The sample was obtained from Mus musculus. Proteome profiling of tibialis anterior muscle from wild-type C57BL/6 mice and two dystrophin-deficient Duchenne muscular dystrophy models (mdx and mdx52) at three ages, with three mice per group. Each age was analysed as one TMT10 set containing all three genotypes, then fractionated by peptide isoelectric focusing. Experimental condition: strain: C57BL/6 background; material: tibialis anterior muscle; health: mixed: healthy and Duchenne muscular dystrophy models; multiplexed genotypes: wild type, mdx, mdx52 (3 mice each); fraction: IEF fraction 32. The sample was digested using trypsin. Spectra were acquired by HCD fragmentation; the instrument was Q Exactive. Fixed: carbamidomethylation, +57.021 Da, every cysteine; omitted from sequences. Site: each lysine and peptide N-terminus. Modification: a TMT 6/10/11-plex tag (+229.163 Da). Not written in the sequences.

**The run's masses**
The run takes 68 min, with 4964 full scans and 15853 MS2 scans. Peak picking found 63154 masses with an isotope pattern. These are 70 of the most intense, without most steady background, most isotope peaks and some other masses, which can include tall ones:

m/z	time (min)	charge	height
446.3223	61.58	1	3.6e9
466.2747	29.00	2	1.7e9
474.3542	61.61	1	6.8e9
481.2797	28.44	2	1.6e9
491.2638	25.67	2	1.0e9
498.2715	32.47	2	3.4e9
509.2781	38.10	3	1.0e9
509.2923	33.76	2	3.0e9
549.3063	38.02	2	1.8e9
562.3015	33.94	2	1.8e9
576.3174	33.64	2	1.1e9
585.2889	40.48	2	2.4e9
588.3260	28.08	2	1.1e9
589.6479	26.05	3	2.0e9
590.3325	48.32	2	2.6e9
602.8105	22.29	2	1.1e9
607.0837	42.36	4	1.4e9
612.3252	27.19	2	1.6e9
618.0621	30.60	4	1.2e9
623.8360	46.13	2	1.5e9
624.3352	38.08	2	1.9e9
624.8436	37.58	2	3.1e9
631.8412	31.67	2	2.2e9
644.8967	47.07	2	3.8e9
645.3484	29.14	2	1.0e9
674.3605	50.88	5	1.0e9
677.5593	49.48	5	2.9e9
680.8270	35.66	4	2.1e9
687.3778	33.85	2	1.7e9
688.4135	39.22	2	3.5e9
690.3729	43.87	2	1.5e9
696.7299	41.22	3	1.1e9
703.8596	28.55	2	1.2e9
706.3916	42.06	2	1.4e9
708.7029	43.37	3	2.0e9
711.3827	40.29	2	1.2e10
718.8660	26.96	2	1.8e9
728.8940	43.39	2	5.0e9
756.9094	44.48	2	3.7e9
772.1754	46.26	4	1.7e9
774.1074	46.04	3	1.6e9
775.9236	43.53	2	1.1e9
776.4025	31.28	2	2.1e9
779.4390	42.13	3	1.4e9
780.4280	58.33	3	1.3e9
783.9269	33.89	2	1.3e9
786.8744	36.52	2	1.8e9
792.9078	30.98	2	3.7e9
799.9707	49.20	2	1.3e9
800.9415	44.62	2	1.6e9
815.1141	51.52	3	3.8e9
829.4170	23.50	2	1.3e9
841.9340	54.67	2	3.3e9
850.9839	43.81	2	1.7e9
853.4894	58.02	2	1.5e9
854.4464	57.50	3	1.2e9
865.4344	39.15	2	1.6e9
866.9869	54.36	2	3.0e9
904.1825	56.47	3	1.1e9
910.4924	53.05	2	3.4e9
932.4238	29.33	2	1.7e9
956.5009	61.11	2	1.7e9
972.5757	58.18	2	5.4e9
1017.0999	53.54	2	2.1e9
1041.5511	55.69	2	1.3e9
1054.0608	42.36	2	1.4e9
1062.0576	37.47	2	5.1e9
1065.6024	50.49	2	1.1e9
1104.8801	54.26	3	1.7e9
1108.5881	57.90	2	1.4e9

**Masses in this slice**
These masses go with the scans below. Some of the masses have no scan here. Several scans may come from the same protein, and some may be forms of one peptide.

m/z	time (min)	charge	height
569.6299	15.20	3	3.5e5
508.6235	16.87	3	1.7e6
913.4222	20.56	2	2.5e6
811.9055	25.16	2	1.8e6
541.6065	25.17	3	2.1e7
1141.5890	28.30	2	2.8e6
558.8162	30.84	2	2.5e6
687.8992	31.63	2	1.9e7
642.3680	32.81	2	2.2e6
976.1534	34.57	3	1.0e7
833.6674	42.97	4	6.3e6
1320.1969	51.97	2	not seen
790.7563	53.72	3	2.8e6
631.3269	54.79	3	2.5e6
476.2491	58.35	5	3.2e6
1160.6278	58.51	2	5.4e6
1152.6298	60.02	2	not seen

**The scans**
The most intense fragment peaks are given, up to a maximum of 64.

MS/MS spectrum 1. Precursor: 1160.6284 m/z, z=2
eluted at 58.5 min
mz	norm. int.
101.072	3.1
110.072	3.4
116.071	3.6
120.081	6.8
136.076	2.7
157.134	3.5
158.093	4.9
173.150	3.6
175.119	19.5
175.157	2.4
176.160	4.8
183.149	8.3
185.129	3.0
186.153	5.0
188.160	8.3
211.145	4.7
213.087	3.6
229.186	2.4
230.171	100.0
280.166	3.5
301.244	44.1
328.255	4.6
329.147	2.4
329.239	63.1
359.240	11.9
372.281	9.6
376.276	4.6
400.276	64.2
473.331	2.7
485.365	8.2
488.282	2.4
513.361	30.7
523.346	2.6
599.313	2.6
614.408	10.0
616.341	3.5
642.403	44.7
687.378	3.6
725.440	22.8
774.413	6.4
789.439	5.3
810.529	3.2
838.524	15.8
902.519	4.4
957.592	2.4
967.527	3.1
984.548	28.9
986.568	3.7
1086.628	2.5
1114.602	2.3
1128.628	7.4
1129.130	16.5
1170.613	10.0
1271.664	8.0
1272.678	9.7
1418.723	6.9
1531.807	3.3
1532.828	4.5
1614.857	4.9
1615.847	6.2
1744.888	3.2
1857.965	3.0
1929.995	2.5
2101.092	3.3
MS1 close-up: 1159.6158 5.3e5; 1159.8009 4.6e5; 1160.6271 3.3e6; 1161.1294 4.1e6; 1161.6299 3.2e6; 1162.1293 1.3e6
Assignments:
175.119 → y1
359.240 → y3
488.282 → y4
616.341 → y5
687.378 → y6
774.413 → y7
984.548 → y9
1170.613 → y11
1271.664 → y12
1418.723 → y13
1531.807 → y14
329.239 → b1
400.276 → b2
513.361 → b3
642.403 → b4
789.439 → b5
902.519 → b6
158.093 → y1-NH3
599.313 → y5-NH3
967.527 → y9-NH3
1614.857 → y15-CH4SO
725.440 → b5-CH4SO
838.524 → b6-CH4SO
301.244 → a1
372.281 → a2
485.365 → a3
614.408 → a4
1128.628 → p-CH4SO++
157.134 → internal AL-CO
183.149 → internal PI-CO
185.129 → internal AL
211.145 → internal PI
329.147 → internal AQE
101.072 → immonium Q
120.081 → immonium F
230.171 → cleaved tag
1129.130 → p-CH4SO++ iso1
1272.678 → y12 iso1
1615.847 → y15-CH4SO iso1
Putative peptide: VALEM(ox)LFTGEPISAQEALR
Probability correct: 0.99
Runners-up: none

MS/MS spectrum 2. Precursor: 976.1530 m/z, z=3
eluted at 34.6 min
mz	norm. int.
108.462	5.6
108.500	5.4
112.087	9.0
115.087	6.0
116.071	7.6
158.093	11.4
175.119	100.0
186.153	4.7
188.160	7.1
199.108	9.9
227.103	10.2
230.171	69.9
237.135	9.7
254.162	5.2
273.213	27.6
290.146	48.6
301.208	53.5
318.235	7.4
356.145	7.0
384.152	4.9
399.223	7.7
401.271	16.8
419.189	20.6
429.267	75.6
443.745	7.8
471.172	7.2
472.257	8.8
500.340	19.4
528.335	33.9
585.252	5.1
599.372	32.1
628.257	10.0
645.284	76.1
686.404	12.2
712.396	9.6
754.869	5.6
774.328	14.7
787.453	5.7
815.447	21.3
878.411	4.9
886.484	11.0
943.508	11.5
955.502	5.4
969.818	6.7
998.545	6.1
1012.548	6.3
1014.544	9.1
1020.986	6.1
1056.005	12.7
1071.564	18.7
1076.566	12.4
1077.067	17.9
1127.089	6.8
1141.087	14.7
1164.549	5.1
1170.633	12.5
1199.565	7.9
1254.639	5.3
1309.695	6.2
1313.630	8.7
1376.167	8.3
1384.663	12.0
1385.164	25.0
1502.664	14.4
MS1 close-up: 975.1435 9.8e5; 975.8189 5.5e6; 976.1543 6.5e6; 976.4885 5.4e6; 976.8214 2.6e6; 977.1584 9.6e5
Assignments:
175.119 → y1
290.146 → y2
419.189 → y3
645.284 → y5
774.328 → y6
1502.664 → y14
878.411 → y16++
1056.005 → y21++
1199.565 → y24++
301.208 → b1
429.267 → b2
528.335 → b3
599.372 → b4
686.404 → b5
815.447 → b6
886.484 → b7
943.508 → b8
1014.544 → b9
1071.564 → b10
1170.633 → b11
712.396 → b13++
955.502 → b19++
1076.566 → b21++
1141.087 → b22++
1376.167 → b26++
158.093 → y1-NH3
628.257 → y5-NH3
273.213 → a1
401.271 → a2
500.340 → a3
787.453 → a6
969.818 → p-H2O+++
199.108 → internal EP-CO
227.103 → internal EP
254.162 → internal PR
356.145 → internal EEP
471.172 → internal PEED
112.087 → immonium R-NH3
230.171 → cleaved tag
1077.067 → b21++ iso1
Putative peptide: AQVASEAGAGVPRPSGASSLEEPEEDR isolated at M+1
Probability correct: 0.99
Runners-up: none

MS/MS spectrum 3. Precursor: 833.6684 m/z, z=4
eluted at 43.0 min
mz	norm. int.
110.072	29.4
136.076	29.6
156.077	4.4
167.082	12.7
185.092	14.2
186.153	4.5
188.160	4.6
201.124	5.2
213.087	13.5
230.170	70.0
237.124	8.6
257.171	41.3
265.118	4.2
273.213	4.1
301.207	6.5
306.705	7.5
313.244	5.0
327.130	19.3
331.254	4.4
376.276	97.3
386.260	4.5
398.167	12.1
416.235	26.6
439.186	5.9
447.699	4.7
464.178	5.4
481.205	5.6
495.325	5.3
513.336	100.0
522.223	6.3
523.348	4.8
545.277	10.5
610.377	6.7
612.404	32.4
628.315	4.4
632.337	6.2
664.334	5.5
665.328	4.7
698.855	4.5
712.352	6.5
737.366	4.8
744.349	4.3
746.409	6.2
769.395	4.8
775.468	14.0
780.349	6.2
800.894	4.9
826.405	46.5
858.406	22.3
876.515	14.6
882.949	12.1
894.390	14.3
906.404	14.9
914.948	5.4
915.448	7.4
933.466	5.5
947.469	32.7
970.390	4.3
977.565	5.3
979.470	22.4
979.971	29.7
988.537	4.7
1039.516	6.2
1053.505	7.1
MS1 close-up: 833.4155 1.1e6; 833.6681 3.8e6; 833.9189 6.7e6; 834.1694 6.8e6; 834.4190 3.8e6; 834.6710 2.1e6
Assignments:
376.276 → y1
513.336 → y2
257.171 → y2++
612.404 → y3
306.705 → y3++
775.468 → y4
876.515 → y5
977.565 → y6
301.207 → b1
416.235 → b2
545.277 → b3
664.334 → b7++
744.349 → b8++
800.894 → b9++
858.406 → b10++
914.948 → b11++
979.470 → b12++
495.325 → y2-H2O
628.315 → b4-CH4SO
906.404 → b6-CH4SO
273.213 → a1
185.092 → internal PD-CO
213.087 → internal PD
237.124 → internal TY-CO
265.118 → internal TY
327.130 → internal PDN
398.167 → internal PDNA
746.409 → internal DKCI
110.072 → immonium H
136.076 → immonium Y
230.170 → cleaved tag
915.448 → b11++ iso1
979.971 → b12++ iso1
Putative peptide: ADEM(ox)YDKCIDLEPDNATTYVHK
Probability correct: 0.99
Runners-up: none

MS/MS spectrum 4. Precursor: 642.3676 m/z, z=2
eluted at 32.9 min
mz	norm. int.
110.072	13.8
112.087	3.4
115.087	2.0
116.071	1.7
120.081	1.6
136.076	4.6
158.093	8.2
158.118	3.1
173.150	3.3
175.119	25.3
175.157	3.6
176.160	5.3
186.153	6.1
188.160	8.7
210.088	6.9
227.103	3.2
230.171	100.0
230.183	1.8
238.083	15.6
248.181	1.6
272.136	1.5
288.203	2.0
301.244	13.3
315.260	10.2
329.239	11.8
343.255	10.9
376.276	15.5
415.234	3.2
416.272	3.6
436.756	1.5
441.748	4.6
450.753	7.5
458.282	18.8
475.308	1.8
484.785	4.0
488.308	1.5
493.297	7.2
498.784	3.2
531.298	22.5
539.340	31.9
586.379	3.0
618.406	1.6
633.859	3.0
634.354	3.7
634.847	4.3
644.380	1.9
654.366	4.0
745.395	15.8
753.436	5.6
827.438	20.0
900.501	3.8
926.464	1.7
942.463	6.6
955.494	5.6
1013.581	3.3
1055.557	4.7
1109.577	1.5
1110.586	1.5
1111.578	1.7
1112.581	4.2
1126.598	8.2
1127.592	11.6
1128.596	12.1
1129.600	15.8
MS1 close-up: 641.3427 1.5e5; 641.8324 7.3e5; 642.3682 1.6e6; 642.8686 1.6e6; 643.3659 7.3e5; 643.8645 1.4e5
Assignments:
376.276 → y1
539.340 → y2
654.366 → y3
955.494 → y6
329.239 → b1
745.395 → b5
301.244 → a1
633.859 → p-NH3++
136.076 → immonium Y
230.171 → cleaved tag
Putative peptide: VVSDDYK
Probability correct: 0.85
Runners-up: something else (0.15)

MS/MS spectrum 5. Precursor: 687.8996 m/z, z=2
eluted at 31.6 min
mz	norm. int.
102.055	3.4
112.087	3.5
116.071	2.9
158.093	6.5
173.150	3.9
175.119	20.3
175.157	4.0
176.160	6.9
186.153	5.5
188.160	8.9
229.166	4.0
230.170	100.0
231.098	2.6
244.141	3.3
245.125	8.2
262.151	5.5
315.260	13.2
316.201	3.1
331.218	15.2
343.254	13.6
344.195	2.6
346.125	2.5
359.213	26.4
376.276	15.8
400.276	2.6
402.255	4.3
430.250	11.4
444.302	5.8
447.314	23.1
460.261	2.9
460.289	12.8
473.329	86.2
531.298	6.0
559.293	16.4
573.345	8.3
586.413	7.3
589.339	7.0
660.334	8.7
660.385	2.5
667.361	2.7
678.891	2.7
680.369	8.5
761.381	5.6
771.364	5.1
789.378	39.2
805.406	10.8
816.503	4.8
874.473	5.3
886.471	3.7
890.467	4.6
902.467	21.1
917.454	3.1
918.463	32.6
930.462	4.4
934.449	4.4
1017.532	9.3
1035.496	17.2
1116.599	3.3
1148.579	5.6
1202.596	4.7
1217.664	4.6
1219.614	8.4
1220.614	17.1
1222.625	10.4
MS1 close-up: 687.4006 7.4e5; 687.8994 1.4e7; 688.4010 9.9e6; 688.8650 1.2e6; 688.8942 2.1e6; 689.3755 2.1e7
Assignments:
376.276 → y1
473.329 → y2
586.413 → y3
816.503 → y5
359.213 → b1
430.250 → b2
559.293 → b3
660.334 → b4
789.378 → b5
902.467 → b6
331.218 → a1
402.255 → a2
531.298 → a3
874.473 → a6
678.891 → p-H2O++
102.055 → immonium E
230.170 → cleaved tag
Putative peptide: EAETEIPK
Probability correct: 0.99
Runners-up: none

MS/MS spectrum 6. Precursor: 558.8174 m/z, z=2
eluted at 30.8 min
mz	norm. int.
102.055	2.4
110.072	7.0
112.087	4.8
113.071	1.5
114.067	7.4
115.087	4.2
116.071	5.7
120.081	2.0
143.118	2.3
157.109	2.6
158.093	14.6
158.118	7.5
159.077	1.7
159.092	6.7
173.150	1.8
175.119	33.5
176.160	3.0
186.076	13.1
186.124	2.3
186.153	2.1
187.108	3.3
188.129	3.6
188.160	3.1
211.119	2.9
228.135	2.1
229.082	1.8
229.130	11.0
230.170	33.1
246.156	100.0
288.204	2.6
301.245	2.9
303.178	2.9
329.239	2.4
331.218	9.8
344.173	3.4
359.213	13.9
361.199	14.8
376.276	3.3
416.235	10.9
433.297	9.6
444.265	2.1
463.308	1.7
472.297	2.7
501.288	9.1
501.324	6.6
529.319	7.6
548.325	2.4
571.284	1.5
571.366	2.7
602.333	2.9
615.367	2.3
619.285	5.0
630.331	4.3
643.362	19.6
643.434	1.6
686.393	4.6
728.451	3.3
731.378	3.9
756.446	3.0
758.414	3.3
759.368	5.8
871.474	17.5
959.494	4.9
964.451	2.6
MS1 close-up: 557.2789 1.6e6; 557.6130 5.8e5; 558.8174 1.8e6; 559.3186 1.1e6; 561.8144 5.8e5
Assignments:
175.119 → y1
246.156 → y2
758.414 → y7
359.213 → b1
416.235 → b2
529.319 → b3
643.362 → b4
756.446 → b5
871.474 → b6
157.109 → y1-H2O
158.093 → y1-NH3
229.130 → y2-NH3
571.284 → y5-NH3
331.218 → a1
501.324 → a3
615.367 → a4
728.451 → a5
228.135 → internal IN
102.055 → immonium E
112.087 → immonium R-NH3
230.170 → cleaved tag
Putative peptide: EGINIDAR
Probability correct: 0.99
Runners-up: none

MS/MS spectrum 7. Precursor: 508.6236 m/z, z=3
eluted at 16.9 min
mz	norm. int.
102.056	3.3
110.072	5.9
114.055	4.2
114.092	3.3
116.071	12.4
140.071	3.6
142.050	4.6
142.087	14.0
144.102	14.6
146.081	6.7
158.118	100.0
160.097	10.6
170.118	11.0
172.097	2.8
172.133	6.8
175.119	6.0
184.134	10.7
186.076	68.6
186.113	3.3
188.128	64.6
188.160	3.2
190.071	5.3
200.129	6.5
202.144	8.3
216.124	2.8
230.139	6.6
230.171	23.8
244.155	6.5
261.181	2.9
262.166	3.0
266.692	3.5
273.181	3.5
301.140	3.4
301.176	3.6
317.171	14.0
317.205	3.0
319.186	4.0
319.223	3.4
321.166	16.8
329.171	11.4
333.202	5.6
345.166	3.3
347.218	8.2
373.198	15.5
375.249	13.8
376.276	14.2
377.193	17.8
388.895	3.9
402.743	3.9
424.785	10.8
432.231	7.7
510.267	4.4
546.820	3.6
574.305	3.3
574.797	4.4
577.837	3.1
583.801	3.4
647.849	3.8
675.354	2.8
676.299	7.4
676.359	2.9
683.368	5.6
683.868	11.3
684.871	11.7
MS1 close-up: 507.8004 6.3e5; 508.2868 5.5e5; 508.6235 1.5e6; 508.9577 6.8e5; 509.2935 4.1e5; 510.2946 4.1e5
Assignments:
376.276 → y1
424.785 → y3++
546.820 → y5++
317.205 → b1
432.231 → b2
676.299 → b4
574.797 → b6++
102.056 → immonium E
230.171 → cleaved tag
Putative peptide: SDEDKDK
Probability correct: 0.80
Runners-up: something else (0.20)

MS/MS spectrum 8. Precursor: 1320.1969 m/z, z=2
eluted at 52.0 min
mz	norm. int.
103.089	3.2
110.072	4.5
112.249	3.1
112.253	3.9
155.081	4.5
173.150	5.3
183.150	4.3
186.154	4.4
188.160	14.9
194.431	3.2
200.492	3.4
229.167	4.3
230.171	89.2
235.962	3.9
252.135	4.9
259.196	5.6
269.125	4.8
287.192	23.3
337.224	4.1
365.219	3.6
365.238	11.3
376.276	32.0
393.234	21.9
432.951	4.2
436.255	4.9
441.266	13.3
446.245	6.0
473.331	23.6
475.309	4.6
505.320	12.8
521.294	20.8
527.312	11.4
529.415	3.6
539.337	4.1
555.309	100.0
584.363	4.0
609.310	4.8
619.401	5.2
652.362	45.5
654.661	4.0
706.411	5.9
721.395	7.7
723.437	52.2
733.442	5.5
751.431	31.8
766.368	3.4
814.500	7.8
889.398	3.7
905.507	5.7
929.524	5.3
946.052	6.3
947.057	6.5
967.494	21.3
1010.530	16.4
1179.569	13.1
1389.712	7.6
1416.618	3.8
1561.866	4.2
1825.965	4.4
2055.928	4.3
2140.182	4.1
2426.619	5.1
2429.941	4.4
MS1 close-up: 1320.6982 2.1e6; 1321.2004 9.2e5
Assignments:
376.276 → y1
505.320 → y2
721.395 → y4
287.192 → b1
441.266 → b3
555.309 → b4
652.362 → b5
751.431 → b6
905.507 → b8
967.494 → y6-CH4SO
1179.569 → y8-CH4SO
1389.712 → y10-CH4SO
259.196 → a1
527.312 → a4
723.437 → a6
252.135 → internal PGP
269.125 → internal PGN
365.219 → internal PGPL
436.255 → internal PGPLA
230.171 → cleaved tag
Putative peptide: GPGNPVPGPLAPLPDYM(ox)SEEK
Probability correct: 0.90
Runners-up: none

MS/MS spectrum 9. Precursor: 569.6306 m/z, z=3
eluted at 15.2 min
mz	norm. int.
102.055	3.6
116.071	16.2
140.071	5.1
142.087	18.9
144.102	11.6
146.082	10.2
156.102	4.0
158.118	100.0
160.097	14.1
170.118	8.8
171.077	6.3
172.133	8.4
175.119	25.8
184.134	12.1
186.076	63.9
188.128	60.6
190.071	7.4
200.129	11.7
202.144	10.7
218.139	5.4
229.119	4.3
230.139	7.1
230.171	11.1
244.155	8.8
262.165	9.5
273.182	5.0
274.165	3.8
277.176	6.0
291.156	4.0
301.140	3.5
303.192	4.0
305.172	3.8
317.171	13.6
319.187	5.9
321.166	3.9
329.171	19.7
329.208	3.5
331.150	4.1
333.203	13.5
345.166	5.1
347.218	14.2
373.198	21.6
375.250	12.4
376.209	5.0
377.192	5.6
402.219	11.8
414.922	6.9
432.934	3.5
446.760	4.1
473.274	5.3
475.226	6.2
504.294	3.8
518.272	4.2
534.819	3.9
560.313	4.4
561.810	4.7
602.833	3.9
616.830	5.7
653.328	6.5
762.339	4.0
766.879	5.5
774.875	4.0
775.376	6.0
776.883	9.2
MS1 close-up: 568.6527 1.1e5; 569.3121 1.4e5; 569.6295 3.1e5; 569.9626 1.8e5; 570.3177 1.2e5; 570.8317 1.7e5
Assignments:
175.119 → y1
475.226 → y4
331.150 → y6++
762.339 → y7
653.328 → y10++
402.219 → b2
473.274 → b5++
616.830 → b8++
766.879 → b11++
102.055 → immonium E
230.171 → cleaved tag
Putative peptide: GDKGETGEQGDR
Probability correct: 0.90
Runners-up: none

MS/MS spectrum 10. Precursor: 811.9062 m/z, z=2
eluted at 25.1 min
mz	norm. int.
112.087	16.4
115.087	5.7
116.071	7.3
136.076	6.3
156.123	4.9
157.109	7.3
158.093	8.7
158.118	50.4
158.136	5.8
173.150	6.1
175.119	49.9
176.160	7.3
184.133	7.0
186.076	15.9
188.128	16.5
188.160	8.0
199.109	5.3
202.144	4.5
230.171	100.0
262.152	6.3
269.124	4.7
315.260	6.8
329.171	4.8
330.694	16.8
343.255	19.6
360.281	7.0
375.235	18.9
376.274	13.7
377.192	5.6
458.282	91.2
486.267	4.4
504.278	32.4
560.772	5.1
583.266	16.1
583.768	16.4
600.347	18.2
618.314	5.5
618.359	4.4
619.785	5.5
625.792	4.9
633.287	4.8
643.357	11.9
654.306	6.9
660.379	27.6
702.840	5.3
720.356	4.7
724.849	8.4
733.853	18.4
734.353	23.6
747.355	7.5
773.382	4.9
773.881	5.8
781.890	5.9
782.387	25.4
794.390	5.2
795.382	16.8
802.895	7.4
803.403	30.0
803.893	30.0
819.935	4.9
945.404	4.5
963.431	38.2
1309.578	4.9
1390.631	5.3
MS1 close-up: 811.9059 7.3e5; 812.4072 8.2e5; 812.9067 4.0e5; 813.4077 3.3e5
Assignments:
175.119 → y1
262.152 → y2
375.235 → y3
504.278 → y4
660.379 → y5
330.694 → y5++
583.266 → y9++
343.255 → b1
458.282 → b2
618.314 → b3
747.355 → b4
963.431 → b6
724.849 → b10++
157.109 → y1-H2O
158.093 → y1-NH3
486.267 → y4-H2O
643.357 → y5-NH3
315.260 → a1
802.895 → p-H2O++
112.087 → immonium R-NH3
230.171 → cleaved tag
583.768 → y9++ iso1
Putative peptide: LDCETDREISR
Probability correct: 0.99
Runners-up: none

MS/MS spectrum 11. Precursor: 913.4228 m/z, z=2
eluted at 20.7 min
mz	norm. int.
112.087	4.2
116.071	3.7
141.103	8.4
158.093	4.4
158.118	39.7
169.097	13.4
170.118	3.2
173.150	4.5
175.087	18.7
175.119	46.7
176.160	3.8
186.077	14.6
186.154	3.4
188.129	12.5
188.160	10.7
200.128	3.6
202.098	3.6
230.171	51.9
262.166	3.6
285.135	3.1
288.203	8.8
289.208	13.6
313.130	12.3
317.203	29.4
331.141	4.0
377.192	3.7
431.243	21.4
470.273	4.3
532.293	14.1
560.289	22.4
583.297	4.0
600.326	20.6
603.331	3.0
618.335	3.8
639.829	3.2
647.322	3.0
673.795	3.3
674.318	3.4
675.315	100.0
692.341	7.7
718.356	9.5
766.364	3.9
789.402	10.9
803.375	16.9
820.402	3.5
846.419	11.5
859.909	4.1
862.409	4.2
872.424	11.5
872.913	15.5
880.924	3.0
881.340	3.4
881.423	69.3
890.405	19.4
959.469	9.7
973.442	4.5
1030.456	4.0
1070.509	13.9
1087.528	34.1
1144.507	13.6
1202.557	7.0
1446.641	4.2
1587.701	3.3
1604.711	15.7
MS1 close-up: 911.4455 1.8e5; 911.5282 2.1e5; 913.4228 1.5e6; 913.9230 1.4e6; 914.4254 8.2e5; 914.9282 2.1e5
Assignments:
175.119 → y1
288.203 → y2
618.335 → y4
789.402 → y6
317.203 → b1
431.243 → b2
560.289 → b3
675.315 → b4
803.375 → b5
890.405 → b6
158.093 → y1-NH3
600.326 → y4-H2O
959.469 → y8-CH4SO
1087.528 → y9-CH4SO
1202.557 → y10-CH4SO
973.442 → b7-CH4SO
1144.507 → b9-CH4SO
289.208 → a1
532.293 → a3
647.322 → a4
862.409 → a6
881.423 → p-CH4SO++
112.087 → immonium R-NH3
230.171 → cleaved tag
Putative peptide: SNEDQSM(ox)GNW(ox)QIR
Probability correct: 0.75
Runners-up: something else (0.25)

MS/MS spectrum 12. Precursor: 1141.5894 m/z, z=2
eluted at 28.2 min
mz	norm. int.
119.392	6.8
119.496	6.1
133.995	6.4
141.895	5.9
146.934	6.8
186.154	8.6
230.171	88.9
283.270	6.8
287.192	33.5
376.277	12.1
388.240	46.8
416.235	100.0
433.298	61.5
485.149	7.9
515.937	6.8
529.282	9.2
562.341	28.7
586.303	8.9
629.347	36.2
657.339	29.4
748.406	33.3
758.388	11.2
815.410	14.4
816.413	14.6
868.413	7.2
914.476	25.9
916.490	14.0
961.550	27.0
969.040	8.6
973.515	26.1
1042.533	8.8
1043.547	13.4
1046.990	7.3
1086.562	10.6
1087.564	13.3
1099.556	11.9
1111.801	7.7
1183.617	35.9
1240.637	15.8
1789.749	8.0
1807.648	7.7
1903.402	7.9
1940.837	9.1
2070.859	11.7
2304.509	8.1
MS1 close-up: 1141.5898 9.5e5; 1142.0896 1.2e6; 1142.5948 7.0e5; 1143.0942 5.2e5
Assignments:
376.277 → y1
433.298 → y2
562.341 → y3
748.406 → y5
916.490 → y7
973.515 → y8
1086.562 → y9
1183.617 → y10
1240.637 → y11
287.192 → b1
416.235 → b2
529.282 → b3
586.303 → b4
657.339 → b5
758.388 → b6
815.410 → b7
914.476 → b8
1042.533 → b9
1099.556 → b10
388.240 → a2
629.347 → a5
230.171 → cleaved tag
816.413 → b7 iso1
1087.564 → y9 iso1
Putative peptide: GEP(ox)GATGVQGPP(ox)GPAGEEGK
Probability correct: 0.75
Runners-up: something else (0.25)

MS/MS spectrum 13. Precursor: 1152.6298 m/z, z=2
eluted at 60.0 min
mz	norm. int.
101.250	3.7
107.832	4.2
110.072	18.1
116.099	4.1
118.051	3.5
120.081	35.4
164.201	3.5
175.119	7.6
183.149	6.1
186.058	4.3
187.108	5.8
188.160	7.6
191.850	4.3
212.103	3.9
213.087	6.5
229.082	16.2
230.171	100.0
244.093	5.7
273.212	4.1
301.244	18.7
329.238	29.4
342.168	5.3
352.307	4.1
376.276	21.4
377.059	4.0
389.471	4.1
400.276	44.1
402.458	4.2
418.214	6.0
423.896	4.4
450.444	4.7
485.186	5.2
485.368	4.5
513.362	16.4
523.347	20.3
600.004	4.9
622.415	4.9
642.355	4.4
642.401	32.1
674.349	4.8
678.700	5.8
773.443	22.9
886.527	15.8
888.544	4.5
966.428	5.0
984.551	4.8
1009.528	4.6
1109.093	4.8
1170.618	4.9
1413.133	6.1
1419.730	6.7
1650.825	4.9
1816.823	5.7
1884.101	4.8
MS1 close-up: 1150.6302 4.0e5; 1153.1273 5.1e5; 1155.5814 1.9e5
Relative to scan 1, this peptide measures about 16.00 Da lighter. The peaks in common include that scan's b1, b2, b3, b4, y1, y9 and y11. Moved by the same mass: that scan's b5 to 773.443, b6 to 886.527.
Assignments:
175.119 → y1
984.551 → y9
1170.618 → y11
329.238 → b1
400.276 → b2
513.362 → b3
642.401 → b4
773.443 → b5
886.527 → b6
301.244 → a1
485.368 → a3
120.081 → immonium F
230.171 → cleaved tag
Putative peptide: VALEMLFTGEPISAQEALR
Probability correct: 0.99
Runners-up: none

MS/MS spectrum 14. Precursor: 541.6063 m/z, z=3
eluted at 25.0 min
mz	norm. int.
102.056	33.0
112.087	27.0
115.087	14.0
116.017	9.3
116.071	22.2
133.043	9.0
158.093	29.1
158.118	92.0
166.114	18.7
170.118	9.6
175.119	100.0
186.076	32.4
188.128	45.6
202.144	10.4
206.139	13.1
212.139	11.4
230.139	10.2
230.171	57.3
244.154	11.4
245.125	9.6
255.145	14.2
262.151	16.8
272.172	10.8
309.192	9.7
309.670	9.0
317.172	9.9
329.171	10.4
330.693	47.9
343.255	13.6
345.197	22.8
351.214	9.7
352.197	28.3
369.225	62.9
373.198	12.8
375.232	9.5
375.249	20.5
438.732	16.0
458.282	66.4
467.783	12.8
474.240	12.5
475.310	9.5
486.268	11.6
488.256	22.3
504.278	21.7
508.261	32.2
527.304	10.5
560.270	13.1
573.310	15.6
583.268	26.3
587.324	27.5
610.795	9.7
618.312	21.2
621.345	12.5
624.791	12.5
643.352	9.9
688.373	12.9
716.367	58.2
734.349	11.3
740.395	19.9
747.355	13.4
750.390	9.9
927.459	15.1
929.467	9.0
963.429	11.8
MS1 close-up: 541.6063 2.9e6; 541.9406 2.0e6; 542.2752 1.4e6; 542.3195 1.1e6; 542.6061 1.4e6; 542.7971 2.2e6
Same neutral mass as scan 10, in a different charge state and at about the same time. Recurring here: that scan's b4, b6, y1, y2, y3, y4, y5++ and y9++.
Assignments:
175.119 → y1
262.151 → y2
375.232 → y3
504.278 → y4
330.693 → y5++
438.732 → y7++
583.268 → y9++
343.255 → b1
458.282 → b2
618.312 → b3
747.355 → b4
963.429 → b6
560.270 → b7++
624.791 → b8++
158.093 → y1-NH3
245.125 → y2-NH3
486.268 → y4-H2O
643.352 → y5-NH3
102.056 → immonium E
112.087 → immonium R-NH3
133.043 → immonium C(cam)
230.171 → cleaved tag
Putative peptide: LDCETDREISR
Probability correct: 0.99
Runners-up: none

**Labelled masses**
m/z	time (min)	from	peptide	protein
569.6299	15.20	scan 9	GDKGETGEQGDR	Col1a1
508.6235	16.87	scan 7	SDEDKDK (uncertain)	Tomm70, if the peptide is right
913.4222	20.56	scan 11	SNEDQSM(ox)GNW(ox)QIR (uncertain)	Lmna, if the peptide is right
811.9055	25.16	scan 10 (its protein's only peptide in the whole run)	LDCETDREISR	Rab12 (rests on one peptide)
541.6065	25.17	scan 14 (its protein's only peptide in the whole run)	LDCETDREISR	Rab12 (rests on one peptide)
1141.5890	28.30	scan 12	GEP(ox)GATGVQGPP(ox)GPAGEEGK (uncertain)	Col1a1, if the peptide is right
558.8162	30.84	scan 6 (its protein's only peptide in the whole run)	EGINIDAR	Rnasel (rests on one peptide)
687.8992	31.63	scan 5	EAETEIPK	Ehbp1l1
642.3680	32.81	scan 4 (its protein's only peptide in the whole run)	VVSDDYK	Pcdhb7 (rests on one peptide)
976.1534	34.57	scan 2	AQVASEAGAGVPRPSGASSLEEPEEDR isolated at M+1	Ehbp1l1
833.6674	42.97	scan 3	ADEM(ox)YDKCIDLEPDNATTYVHK	Tomm70
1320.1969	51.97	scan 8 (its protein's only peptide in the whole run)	GPGNPVPGPLAPLPDYM(ox)SEEK	Prpf8 (rests on one peptide)
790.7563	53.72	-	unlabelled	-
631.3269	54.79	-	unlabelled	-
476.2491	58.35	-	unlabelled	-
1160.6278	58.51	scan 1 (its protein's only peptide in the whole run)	VALEM(ox)LFTGEPISAQEALR	Echdc3 (rests on one peptide)
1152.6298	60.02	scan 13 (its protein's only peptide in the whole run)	VALEMLFTGEPISAQEALR	Echdc3 (rests on one peptide)

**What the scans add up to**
- Scans 2 and 5: 2 peptides of EH domain binding protein 1-like 1 (Ehbp1l1, E9QP49). These scans cover residues 922-929 and 1172-1198 of its 1718 residues.